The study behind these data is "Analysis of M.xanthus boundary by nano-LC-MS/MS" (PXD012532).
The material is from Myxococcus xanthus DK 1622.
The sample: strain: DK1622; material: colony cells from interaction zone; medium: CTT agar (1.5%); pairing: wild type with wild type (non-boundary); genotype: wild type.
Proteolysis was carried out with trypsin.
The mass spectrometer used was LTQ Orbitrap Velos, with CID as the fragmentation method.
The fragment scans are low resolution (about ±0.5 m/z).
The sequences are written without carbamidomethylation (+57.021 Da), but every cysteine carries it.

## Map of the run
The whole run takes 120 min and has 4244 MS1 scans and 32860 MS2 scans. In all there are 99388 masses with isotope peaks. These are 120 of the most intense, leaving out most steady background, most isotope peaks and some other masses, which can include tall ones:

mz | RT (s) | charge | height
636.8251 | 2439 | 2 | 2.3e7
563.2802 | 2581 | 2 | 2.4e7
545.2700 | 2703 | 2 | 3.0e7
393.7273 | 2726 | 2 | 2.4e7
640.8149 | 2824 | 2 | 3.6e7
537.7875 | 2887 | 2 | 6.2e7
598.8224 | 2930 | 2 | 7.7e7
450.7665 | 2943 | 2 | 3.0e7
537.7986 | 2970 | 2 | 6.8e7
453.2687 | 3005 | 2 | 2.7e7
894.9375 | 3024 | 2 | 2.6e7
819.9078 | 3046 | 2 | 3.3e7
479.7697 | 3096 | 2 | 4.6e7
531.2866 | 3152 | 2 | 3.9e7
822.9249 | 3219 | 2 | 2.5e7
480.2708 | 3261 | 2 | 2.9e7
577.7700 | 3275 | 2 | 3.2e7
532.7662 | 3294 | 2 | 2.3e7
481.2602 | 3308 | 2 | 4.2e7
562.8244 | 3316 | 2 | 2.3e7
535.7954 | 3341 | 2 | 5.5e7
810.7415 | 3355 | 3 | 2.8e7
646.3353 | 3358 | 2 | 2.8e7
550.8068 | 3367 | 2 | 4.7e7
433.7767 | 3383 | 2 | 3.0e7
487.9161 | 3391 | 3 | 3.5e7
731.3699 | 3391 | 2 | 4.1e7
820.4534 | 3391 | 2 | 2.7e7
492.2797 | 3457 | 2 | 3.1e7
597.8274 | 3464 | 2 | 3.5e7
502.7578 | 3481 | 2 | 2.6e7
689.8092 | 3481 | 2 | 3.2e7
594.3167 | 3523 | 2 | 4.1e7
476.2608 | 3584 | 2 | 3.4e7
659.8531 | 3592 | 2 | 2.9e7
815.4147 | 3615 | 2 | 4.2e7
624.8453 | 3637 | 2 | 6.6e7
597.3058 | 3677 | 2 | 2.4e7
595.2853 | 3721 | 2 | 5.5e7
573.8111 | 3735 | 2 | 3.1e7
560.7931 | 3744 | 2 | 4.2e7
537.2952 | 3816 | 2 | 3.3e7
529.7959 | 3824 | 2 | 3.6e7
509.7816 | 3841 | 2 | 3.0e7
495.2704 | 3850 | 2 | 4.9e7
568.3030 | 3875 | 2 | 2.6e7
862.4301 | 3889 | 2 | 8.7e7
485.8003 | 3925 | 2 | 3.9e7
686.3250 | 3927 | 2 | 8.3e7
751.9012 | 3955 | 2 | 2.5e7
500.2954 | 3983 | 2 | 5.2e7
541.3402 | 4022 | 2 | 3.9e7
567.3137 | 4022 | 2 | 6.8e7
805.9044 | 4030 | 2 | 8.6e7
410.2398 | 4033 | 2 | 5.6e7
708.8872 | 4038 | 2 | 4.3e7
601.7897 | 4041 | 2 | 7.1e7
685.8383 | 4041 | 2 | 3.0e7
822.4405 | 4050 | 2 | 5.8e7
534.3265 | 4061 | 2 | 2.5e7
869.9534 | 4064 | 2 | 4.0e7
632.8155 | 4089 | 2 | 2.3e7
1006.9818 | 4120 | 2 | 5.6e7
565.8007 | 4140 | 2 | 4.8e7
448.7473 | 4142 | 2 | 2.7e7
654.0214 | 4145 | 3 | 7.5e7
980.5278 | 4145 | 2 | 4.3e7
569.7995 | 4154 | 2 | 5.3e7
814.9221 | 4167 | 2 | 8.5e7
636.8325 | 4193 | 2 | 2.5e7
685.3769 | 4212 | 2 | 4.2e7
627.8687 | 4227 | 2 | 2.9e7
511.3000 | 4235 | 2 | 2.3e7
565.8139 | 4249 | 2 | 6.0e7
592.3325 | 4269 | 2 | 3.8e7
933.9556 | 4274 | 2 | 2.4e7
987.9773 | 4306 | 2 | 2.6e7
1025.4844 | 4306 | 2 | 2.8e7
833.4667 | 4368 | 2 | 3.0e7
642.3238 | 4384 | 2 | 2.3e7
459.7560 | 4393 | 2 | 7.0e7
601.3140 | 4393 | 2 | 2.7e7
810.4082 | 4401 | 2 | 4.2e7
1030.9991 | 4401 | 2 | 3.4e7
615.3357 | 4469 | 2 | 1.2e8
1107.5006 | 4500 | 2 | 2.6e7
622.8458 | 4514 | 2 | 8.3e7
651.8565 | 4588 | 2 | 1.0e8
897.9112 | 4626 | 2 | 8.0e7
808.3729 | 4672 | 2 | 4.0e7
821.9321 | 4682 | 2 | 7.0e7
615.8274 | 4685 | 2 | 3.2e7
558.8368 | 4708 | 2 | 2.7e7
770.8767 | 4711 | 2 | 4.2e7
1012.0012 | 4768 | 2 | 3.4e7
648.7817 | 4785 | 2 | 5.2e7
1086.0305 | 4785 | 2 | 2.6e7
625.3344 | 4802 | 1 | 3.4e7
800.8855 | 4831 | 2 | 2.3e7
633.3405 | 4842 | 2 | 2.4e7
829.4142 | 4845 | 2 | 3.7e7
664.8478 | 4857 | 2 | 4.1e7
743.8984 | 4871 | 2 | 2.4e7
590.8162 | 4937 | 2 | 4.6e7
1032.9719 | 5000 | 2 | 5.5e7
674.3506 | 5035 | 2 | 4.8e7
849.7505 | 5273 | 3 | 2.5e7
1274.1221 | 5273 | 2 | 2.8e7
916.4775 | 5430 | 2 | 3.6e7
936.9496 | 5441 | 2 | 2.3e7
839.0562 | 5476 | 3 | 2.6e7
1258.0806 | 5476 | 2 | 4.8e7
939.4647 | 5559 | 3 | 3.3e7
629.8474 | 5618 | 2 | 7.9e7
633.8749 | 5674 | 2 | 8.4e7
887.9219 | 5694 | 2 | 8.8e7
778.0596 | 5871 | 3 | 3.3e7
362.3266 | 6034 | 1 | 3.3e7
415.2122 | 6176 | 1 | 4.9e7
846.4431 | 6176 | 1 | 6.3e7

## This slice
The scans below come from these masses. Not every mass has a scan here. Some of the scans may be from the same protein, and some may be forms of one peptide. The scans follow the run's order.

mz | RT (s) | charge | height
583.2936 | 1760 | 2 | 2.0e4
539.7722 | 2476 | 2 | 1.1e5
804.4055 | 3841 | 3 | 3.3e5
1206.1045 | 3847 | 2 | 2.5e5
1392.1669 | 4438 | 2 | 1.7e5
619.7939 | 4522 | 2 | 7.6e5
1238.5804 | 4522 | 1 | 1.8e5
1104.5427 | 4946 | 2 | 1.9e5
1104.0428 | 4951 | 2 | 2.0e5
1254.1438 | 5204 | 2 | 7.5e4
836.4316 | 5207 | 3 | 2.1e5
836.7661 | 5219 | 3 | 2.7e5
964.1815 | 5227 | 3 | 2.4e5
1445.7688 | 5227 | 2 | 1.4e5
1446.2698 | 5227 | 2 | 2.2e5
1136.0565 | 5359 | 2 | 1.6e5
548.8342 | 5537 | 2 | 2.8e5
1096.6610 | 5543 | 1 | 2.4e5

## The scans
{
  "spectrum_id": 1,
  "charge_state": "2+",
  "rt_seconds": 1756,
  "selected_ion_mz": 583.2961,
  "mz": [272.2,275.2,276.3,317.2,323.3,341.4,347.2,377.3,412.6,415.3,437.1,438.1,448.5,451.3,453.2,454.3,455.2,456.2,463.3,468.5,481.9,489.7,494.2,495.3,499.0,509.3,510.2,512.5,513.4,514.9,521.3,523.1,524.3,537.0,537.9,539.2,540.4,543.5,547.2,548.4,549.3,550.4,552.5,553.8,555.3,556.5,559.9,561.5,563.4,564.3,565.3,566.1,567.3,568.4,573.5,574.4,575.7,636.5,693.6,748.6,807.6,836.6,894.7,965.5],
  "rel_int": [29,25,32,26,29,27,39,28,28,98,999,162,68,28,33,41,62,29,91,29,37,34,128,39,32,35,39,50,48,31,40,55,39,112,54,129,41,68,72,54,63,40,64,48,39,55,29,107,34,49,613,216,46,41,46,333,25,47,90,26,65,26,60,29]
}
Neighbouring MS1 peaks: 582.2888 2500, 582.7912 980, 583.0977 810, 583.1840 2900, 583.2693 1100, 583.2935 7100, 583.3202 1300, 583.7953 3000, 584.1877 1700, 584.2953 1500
Fragment annotation: 276.3 y2; 448.5 y4; 636.5 y6; 693.6 y7; 807.6 y8; 894.7 y9; 341.4 b4-18; 512.5 b6-18; 574.4 prec-18^2+
Potential peptides:
#1 LGTSNGSTTATR [high]

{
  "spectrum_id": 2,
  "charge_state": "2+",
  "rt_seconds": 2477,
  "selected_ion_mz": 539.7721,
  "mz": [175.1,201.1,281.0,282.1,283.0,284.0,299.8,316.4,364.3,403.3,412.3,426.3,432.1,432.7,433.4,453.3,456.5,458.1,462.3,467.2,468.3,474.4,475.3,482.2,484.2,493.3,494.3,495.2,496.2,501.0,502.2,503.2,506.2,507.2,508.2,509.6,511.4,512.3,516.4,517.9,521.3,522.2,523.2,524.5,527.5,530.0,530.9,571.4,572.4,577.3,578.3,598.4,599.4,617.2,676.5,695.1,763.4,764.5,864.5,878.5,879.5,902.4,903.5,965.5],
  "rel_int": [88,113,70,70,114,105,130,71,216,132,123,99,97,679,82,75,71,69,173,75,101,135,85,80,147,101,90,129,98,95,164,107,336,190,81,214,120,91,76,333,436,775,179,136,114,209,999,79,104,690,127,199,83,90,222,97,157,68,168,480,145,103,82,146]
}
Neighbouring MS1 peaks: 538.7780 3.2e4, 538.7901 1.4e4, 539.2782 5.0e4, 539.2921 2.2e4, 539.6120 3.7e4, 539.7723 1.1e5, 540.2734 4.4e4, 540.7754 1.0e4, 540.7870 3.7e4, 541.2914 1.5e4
Fragment annotation: 175.1 y1; 462.3 y4; 577.3 y5; 676.5 y6; 763.4 y7; 878.5 y8; 965.5 y9; 201.1 b2; 316.4 b3; 403.3 b4; 502.2 b5; 474.4 a5 or y9-18^2+; 530.9 prec-18^2+; 578.3 y5 13C; 764.5 y7 13C; 879.5 y8 13C
Potential peptides:
#1 LSDSVDSTVR [high]

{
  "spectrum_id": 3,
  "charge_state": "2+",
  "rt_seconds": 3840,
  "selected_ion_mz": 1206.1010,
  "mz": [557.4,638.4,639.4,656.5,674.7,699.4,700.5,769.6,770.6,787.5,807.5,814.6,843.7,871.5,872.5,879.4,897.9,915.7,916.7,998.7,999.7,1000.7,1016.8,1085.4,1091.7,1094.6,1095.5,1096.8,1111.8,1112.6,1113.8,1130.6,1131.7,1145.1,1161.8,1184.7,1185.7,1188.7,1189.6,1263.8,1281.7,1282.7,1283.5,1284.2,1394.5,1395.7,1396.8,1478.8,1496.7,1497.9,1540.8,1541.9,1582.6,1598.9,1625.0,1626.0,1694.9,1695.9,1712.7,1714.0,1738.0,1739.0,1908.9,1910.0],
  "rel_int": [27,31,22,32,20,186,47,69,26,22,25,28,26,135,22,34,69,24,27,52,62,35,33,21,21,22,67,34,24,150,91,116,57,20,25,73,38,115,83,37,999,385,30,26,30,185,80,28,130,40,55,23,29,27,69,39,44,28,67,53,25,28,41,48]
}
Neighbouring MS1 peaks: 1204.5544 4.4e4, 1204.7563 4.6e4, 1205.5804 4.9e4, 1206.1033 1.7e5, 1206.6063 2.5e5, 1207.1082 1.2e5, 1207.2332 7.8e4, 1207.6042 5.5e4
Fragment annotation: 699.4 y6; 814.6 y7; 871.5 y8; 1184.7 y11; 1281.7 y12; 1395.7 y13; 1496.7 y14; 1625.0 y15; 1738.0 y16; 787.5 b8; 1130.6 b11; 1540.8 b15; 1712.7 b17; 1908.9 b19; 1478.8 y14-18; 557.4 b6-18; 656.5 b7-18; 998.7 b10-18; 999.7 b10-17; 1112.6 b11-18; 1694.9 b17-18; 700.5 y6 13C; 872.5 y8 13C; 1000.7 b10-17 13C; 1113.8 b11-18 13C; 1131.7 b11 13C; 1185.7 y11 13C; 1282.7 y12 13C; 1396.8 y13 13C; 1497.9 y14 13C; 1541.9 b15 13C; 1626.0 y15 13C; 1739.0 y16 13C; 1910.0 b19 13C
Potential peptides:
#1 GSVTTEVLQTNPPSEGDPVVQTR [high]

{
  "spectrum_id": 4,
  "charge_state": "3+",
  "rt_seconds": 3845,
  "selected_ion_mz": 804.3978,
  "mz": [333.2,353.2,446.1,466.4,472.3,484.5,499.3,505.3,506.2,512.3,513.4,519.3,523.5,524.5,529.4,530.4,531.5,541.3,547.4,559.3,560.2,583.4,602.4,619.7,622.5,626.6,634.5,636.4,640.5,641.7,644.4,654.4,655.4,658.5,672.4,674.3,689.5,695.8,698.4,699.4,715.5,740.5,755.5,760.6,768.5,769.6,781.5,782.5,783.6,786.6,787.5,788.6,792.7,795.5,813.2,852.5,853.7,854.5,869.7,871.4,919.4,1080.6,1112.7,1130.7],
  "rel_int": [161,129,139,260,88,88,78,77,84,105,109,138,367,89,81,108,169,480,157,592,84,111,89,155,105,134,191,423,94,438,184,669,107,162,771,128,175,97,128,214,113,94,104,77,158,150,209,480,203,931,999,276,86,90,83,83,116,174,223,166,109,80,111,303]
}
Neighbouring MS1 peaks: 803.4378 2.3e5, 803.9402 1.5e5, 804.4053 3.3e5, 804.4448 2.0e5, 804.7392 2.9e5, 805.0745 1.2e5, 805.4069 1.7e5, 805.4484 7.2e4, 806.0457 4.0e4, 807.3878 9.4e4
The same neutral mass as scan 3, in a different charge state and at about the same time. Recurring here: that scan's b8, b11, y6 and y8.
Fragment annotation: 602.4 y5; 699.4 y6; 871.4 y8; 641.7 y12^2+; 698.4 y13^2+; 813.2 y15^2+; 869.7 y16^2+; 446.1 b5; 674.3 b7; 787.5 b8; 1130.7 b11; 854.5 y8-17; 788.6 b8 13C
Potential peptides:
#1 GSVTTEVLQTNPPSEGDPVVQTR [fairly high]

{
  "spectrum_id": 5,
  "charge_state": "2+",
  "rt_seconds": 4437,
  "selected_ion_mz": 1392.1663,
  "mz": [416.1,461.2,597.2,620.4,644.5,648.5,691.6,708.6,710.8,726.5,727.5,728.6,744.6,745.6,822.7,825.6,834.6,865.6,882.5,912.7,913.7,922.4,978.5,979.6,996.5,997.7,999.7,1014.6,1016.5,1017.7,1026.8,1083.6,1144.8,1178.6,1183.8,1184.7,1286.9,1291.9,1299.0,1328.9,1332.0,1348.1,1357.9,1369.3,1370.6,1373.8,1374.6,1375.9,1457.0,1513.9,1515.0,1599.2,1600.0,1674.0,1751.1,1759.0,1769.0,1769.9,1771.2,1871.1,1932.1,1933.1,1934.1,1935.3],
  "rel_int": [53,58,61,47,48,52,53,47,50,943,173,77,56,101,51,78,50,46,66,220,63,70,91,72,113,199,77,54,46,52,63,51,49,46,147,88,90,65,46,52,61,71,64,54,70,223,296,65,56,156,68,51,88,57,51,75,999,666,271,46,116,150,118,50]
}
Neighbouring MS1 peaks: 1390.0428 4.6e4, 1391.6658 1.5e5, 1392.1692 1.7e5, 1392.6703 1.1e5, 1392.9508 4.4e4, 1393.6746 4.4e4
Fragment annotation: 726.5 y7; 825.6 y8; 912.7 y9; 1183.8 y12; 1513.9 y16; 1769.0 y19; 1932.1 y20; 1014.6 b10; 1600.0 b17; 1871.1 b20; 708.6 y7-18; 1751.1 y19-18; 834.6 b9-17; 996.5 b10-18; 997.7 b10-17; 1083.6 a11; 727.5 y7 13C; 913.7 y9 13C; 1184.7 y12 13C; 1515.0 y16 13C; 1769.9 y19 13C; 1933.1 y20 13C
Potential peptides:
#1 NSTTGAFTAYPGTGSADGTISVPNVPSGR as its M+1 isotope [fairly high]

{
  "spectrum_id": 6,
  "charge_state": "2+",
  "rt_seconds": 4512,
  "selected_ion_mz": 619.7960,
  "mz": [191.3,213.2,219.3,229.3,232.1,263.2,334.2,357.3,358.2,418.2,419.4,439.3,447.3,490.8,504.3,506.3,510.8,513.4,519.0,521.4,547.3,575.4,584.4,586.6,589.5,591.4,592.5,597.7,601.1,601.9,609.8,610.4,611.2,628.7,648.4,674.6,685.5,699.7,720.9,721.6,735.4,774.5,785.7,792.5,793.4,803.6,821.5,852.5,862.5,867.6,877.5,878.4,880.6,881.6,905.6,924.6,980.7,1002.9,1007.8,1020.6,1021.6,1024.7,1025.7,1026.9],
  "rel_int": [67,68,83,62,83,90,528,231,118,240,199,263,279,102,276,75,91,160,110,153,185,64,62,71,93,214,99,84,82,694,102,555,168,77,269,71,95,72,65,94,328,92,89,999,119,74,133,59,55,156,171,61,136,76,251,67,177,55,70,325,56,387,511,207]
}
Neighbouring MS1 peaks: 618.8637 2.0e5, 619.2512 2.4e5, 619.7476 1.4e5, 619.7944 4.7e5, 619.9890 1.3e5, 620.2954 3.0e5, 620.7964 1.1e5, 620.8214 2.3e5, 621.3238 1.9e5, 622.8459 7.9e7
Fragment annotation: 232.1 y2; 418.2 y3; 547.3 y4; 648.4 y5; 735.4 y6; 792.5 y7; 905.6 y8; 1020.6 y9; 510.8 y9^2+; 584.4 y10^2+; 219.3 b2; 334.2 b3; 447.3 b4; 504.3 b5; 591.4 b6; 821.5 b8; 774.5 y7-18; 575.4 y10-18^2+; 803.6 b8-18; 191.3 a2; 610.4 prec-18^2+; 592.5 b6 13C; 793.4 y7 13C; 1021.6 y9 13C
Potential peptides:
#1 AFDLGSTEWGR [high]

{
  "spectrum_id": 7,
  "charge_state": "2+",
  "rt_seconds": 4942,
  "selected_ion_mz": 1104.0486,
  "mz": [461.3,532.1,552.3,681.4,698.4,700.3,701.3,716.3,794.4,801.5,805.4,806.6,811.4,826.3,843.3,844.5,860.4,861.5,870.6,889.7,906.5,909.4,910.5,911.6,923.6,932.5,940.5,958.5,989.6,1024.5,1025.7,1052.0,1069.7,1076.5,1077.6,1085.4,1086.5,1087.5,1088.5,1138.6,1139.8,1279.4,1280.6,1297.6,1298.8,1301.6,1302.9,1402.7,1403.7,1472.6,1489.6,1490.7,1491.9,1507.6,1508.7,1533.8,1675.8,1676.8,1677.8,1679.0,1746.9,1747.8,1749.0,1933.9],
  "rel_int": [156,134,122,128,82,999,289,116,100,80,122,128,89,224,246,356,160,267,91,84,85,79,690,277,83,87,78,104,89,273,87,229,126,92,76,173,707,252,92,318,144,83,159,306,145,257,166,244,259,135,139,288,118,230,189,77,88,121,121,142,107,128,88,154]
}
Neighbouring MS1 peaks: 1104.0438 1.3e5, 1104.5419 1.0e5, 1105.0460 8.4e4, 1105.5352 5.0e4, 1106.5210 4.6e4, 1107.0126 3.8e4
Fragment annotation: 461.3 y3; 700.3 y6; 910.5 y8; 1024.5 y9; 1138.6 y10; 1301.6 y11; 1402.7 y12; 1533.8 y13; 811.4 y14^2+; 1677.8 y15; 805.4 b8; 906.5 b9; 1297.6 b12; 1507.6 b14; 1675.8 b16; 1746.9 b17; 1280.6 b12-17; 1489.6 b14-18; 1490.7 b14-17; 701.3 y6 13C; 911.6 y8 13C; 1025.7 y9 13C; 1139.8 y10 13C; 1403.7 y12 13C; 1491.9 b14-17 13C; 1508.7 b14 13C; 1679.0 y15 13C; 1747.8 b17 13C
Potential peptides:
#1 TDIVTGSMTYNNPLPAAWQK [high]

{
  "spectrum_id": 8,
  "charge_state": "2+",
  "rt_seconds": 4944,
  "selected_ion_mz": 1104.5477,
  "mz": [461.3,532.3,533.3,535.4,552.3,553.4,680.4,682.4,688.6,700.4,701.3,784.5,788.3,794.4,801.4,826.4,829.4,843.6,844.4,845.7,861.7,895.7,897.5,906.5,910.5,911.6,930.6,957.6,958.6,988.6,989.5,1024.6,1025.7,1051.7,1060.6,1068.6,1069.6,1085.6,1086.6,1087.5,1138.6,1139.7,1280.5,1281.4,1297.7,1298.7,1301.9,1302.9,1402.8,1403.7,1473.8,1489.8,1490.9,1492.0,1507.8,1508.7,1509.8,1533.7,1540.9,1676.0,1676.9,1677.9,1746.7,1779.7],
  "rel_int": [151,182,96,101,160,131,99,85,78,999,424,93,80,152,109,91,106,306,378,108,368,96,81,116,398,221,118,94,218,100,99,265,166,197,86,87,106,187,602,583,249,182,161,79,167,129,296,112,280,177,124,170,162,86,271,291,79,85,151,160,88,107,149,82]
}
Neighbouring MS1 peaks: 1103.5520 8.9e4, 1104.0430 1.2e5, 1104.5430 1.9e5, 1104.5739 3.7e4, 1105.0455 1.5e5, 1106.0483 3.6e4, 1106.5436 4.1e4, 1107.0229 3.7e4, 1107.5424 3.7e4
Fragment annotation: 461.3 y3; 532.3 y4; 700.4 y6; 910.5 y8; 1024.6 y9; 1138.6 y10; 1402.8 y12; 1533.7 y13; 1677.9 y15; 906.5 b9; 1069.6 b10; 1297.7 b12; 1507.8 b14; 1746.7 b17; 682.4 y6-18; 1280.5 b12-17; 1489.8 b14-18; 701.3 y6 13C; 911.6 y8 13C; 1025.7 y9 13C; 1139.7 y10 13C; 1281.4 b12-17 13C; 1298.7 b12 13C; 1403.7 y12 13C; 1490.9 b14-18 13C; 1508.7 b14 13C
Potential peptides:
#1 TDIVTGSMTYNNPLPAAWQK as its M+1 isotope [high]

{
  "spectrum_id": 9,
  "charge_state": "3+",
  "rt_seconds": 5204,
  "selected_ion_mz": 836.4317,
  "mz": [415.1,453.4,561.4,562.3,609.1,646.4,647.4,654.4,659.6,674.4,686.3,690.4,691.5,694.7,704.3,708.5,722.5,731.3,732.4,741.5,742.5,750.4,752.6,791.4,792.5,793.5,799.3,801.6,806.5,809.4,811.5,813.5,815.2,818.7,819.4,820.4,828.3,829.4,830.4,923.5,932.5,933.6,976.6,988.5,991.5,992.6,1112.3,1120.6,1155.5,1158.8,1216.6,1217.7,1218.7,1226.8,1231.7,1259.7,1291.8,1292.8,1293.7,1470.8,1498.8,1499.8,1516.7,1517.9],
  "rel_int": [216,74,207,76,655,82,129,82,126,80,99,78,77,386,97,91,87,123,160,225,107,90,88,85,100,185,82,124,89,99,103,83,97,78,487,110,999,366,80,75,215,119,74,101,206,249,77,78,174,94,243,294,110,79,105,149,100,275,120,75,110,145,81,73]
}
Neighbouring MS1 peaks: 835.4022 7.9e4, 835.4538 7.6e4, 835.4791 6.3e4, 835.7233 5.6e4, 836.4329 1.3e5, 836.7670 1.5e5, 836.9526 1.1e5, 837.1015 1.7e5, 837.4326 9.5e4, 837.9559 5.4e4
Fragment annotation: 561.4 y5; 674.4 y6; 731.3 y7; 828.3 y8; 991.5 y9; 1216.6 y12; 609.1 y12^2+; 659.6 y13^2+; 976.6 b8; 1291.8 b11; 646.4 b11^2+; 694.7 b12^2+; 1516.7 b14; 811.5 b7-18; 1498.8 b14-18; 415.1 y3-18 or b7^2+; 562.3 y5 13C; 1517.9 b14 13C
Potential peptides:
#1 FEKPILTFVDTPGAYPGIGAEER [fairly high]

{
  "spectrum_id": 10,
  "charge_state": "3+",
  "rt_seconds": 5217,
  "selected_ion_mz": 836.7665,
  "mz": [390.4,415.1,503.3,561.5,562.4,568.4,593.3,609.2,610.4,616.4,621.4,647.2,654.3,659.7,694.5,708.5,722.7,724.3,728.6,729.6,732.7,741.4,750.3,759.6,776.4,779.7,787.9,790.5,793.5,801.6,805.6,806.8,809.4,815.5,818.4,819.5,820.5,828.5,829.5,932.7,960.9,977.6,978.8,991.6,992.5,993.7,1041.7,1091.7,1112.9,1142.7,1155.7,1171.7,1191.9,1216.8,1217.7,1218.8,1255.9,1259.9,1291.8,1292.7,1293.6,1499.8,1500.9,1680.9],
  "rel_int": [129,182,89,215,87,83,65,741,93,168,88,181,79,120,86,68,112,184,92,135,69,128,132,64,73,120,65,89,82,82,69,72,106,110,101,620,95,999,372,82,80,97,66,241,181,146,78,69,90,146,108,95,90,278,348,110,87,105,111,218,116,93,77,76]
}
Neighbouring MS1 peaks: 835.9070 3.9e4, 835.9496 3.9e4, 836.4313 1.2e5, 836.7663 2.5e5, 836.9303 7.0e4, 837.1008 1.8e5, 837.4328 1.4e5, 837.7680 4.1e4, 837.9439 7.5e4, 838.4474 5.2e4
Fragment annotation: none made
Potential peptides: unidentified

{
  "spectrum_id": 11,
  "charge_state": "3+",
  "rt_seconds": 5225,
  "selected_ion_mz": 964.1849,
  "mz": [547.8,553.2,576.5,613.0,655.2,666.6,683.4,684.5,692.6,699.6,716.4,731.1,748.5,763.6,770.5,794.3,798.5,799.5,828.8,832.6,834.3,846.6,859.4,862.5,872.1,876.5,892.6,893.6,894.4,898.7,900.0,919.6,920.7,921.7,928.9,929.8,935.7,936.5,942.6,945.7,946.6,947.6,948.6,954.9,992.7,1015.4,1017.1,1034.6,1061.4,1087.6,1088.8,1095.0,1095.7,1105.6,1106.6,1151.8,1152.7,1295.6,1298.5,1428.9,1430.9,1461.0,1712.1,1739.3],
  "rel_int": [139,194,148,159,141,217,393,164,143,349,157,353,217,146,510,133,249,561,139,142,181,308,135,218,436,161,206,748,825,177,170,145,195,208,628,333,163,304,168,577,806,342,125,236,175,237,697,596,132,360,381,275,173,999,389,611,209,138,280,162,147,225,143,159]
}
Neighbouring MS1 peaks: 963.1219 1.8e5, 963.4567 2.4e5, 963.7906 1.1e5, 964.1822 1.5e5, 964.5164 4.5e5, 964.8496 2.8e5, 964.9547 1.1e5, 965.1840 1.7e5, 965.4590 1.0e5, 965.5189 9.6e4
Fragment annotation: 699.6 y6; 770.5 y7; 898.7 y8; 1151.8 y11; 576.5 y11^2+; 1461.0 y14; 731.1 y14^2+; 893.6 y17^2+; 928.9 y18^2+; 1015.4 y20^2+; 1088.8 y21^2+; 862.5 b8; 1034.6 b10; 1105.6 b11; 1430.9 b14; 1061.4 b21^2+; 1087.6 b11-18 or b22-18^2+; 1106.6 b11 13C; 1152.7 y11 13C
Potential peptides:
#1 VEQEASAFTAAPVEPLVGPVQAPLVNTR [fairly high]

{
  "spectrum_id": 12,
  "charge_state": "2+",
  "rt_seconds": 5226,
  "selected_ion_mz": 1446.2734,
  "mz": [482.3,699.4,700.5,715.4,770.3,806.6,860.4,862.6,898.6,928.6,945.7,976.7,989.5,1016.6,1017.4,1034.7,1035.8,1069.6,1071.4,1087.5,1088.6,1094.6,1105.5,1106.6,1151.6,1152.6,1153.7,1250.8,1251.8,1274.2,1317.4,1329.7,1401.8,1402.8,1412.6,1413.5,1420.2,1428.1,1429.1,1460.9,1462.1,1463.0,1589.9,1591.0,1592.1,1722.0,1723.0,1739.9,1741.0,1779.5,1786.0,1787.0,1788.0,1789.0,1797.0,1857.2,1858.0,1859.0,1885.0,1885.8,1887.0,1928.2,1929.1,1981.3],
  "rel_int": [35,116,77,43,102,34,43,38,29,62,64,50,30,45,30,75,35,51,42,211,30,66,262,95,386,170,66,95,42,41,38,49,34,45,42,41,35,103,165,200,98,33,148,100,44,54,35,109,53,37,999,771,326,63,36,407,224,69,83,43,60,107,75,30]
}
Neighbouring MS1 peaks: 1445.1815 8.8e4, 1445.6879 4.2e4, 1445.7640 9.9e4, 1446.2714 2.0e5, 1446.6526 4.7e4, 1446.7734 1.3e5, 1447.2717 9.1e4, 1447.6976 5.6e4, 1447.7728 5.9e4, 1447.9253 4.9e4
Fragment annotation: 699.4 y6; 770.3 y7; 898.6 y8; 1094.6 y10; 1151.6 y11; 1250.8 y12; 1460.9 y14; 1589.9 y15; 1786.0 y17; 1857.2 y18; 1928.2 y19; 715.4 b7; 862.6 b8; 1034.7 b10; 1105.5 b11; 1739.9 b17; 1797.0 b18; 1016.6 b10-18; 1087.5 b11-18; 1412.6 b14-18; 1722.0 b17-18; 1035.8 b10 13C; 1106.6 b11 13C; 1152.6 y11 13C; 1251.8 y12 13C; 1462.1 y14 13C; 1591.0 y15 13C; 1723.0 b17-18 13C; 1741.0 b17 13C; 1787.0 y17 13C; 1929.1 y19 13C
Potential peptides:
#1 VEQEASAFTAAPVEPLVGPVQAPLVNTR as its M+1 isotope [fairly high]

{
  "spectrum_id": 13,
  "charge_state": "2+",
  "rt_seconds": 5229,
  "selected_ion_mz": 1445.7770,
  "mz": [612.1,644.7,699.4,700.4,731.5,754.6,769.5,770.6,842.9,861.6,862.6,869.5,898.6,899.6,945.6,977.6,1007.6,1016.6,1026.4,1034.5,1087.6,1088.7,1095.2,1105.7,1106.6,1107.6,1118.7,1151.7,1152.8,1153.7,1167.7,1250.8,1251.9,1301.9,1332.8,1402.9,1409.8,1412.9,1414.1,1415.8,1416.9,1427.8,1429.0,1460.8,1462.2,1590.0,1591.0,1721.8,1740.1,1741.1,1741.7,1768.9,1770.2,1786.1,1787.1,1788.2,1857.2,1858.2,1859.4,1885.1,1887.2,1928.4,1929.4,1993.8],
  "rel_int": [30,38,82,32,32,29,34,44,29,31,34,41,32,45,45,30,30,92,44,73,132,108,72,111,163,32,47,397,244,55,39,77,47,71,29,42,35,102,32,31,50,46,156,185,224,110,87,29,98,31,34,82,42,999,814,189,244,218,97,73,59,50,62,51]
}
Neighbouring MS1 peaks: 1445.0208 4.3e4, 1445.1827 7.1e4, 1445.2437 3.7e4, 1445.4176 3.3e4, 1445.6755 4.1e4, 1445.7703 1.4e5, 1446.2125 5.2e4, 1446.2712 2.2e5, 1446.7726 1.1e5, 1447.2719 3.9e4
The same neutral mass as scan 11, at another charge and at about the same time. The peaks in common include that scan's b8, b10, b11, y6, y7, y8, y11 and y14.
Fragment annotation: 699.4 y6; 770.6 y7; 898.6 y8; 1151.7 y11; 1250.8 y12; 1460.8 y14; 1590.0 y15; 1786.1 y17; 1857.2 y18; 1167.7 y23^2+; 862.6 b8; 1034.5 b10; 1105.7 b11; 1301.9 b13; 1740.1 b17; 945.6 b9-18; 1016.6 b10-18; 1087.6 b11-18; 1412.9 b14-18; 1721.8 b17-18; 1768.9 a18 or y17-17; 700.4 y6 13C; 1088.7 b11-18 13C; 1152.8 y11 13C; 1251.9 y12 13C; 1591.0 y15 13C; 1741.1 b17 13C; 1787.1 y17 13C; 1858.2 y18 13C
Potential peptides:
#1 VEQEASAFTAAPVEPLVGPVQAPLVNTR [high]

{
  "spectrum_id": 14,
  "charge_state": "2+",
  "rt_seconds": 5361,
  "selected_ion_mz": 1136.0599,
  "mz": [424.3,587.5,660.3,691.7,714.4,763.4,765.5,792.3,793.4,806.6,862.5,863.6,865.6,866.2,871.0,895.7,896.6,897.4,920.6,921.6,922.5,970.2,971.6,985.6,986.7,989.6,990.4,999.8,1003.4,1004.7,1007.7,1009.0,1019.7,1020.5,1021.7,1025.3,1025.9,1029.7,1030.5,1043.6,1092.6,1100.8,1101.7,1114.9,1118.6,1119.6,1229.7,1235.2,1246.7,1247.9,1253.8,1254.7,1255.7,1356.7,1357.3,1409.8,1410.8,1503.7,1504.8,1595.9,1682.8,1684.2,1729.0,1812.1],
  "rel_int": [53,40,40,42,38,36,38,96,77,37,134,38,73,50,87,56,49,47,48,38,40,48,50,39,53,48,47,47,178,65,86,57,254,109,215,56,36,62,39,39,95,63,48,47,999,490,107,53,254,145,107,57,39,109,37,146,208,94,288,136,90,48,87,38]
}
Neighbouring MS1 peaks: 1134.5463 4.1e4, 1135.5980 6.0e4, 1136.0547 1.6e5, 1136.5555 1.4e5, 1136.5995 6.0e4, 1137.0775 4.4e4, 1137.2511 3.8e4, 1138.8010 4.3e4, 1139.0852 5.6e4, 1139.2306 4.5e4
Fragment annotation: 763.4 y7; 1021.7 y10; 1118.6 y11; 1246.7 y12; 1409.8 y13; 1595.9 y14; 1682.8 y15; 862.5 b7; 1004.7 y10-17; 1100.8 y11-18; 1229.7 y12-17; 1007.7 b8-18; 863.6 b7 13C; 1119.6 y11 13C; 1247.9 y12 13C
Potential peptides:
#1 FAEIQSWYQPGSNLATSPFK [fairly high]

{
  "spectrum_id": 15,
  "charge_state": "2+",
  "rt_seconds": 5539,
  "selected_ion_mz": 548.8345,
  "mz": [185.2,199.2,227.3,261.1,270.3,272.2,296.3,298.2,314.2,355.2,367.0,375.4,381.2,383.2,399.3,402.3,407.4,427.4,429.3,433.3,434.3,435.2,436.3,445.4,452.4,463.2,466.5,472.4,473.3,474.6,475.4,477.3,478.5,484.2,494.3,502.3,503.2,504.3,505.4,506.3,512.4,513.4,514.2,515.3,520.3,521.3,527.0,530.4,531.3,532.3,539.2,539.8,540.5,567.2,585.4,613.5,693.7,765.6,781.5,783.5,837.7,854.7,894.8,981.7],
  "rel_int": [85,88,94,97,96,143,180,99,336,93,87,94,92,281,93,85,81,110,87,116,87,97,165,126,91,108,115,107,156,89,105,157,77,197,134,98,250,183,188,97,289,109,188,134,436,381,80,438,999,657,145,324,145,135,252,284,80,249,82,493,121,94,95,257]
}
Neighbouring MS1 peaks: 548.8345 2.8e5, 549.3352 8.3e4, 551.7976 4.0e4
Fragment annotation: 314.2 y3; 427.4 y4; 484.2 y5; 585.4 y6; 185.2 b2; 298.2 b3; 399.3 b4; 512.4 b5; 613.5 b6; 783.5 b8; 981.7 b10; 199.2 y2-18; 781.5 y8-18; 381.2 b4-18; 494.3 b5-18; 765.6 b8-18; 270.3 a3; 539.8 prec-18^2+; 513.4 b5 13C
Potential peptides:
#1 AILTLTGIPTP [high]

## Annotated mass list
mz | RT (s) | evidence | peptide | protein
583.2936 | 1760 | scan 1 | LGTSNGSTTATR | ABC transporter substrate-binding protein (Q1CWX4)
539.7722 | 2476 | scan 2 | LSDSVDSTVR | Mce family protein (Q1D618)
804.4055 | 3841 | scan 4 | GSVTTEVLQTNPPSEGDPVVQTR | Mce family protein (Q1D618)
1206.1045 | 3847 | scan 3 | GSVTTEVLQTNPPSEGDPVVQTR | Mce family protein (Q1D618)
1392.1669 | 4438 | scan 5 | NSTTGAFTAYPGTGSADGTISVPNVPSGR as its M+1 isotope | -
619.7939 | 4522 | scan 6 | AFDLGSTEWGR | ABC transporter substrate-binding protein (Q1CWX4)
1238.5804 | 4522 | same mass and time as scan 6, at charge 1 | AFDLGSTEWGR | ABC transporter substrate-binding protein (Q1CWX4)
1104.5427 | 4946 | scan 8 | TDIVTGSMTYNNPLPAAWQK as its M+1 isotope | ABC transporter substrate-binding protein (Q1CWX4)
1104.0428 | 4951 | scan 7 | TDIVTGSMTYNNPLPAAWQK | ABC transporter substrate-binding protein (Q1CWX4)
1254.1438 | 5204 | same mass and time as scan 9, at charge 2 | FEKPILTFVDTPGAYPGIGAEER | accA
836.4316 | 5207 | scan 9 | FEKPILTFVDTPGAYPGIGAEER | accA
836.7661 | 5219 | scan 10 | unknown | -
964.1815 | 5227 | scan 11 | VEQEASAFTAAPVEPLVGPVQAPLVNTR | ABC transporter substrate-binding protein (Q1CWX4)
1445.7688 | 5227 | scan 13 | VEQEASAFTAAPVEPLVGPVQAPLVNTR | ABC transporter substrate-binding protein (Q1CWX4)
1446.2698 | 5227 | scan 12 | VEQEASAFTAAPVEPLVGPVQAPLVNTR as its M+1 isotope | ABC transporter substrate-binding protein (Q1CWX4)
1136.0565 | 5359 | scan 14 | FAEIQSWYQPGSNLATSPFK | ABC transporter substrate-binding protein (Q1CWX4)
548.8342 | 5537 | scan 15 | AILTLTGIPTP | Mce family protein (Q1D618)
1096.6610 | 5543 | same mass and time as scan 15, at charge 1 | AILTLTGIPTP | Mce family protein (Q1D618)

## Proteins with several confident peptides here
- Scans 1, 6, 7, 8, 11, 12, 13 and 14: 5 peptides of ABC transporter substrate-binding protein (MXAN_6985, Q1CWX4). These scans cover residues 123-133, 321-340, 368-395, 430-441 and 466-485 of its 502 residues.
- Scans 2, 3, 4 and 15: 3 peptides of Mce family protein (MXAN_3719, Q1D618). These scans cover residues 179-188, 359-381 and 499-509 of its 509 residues.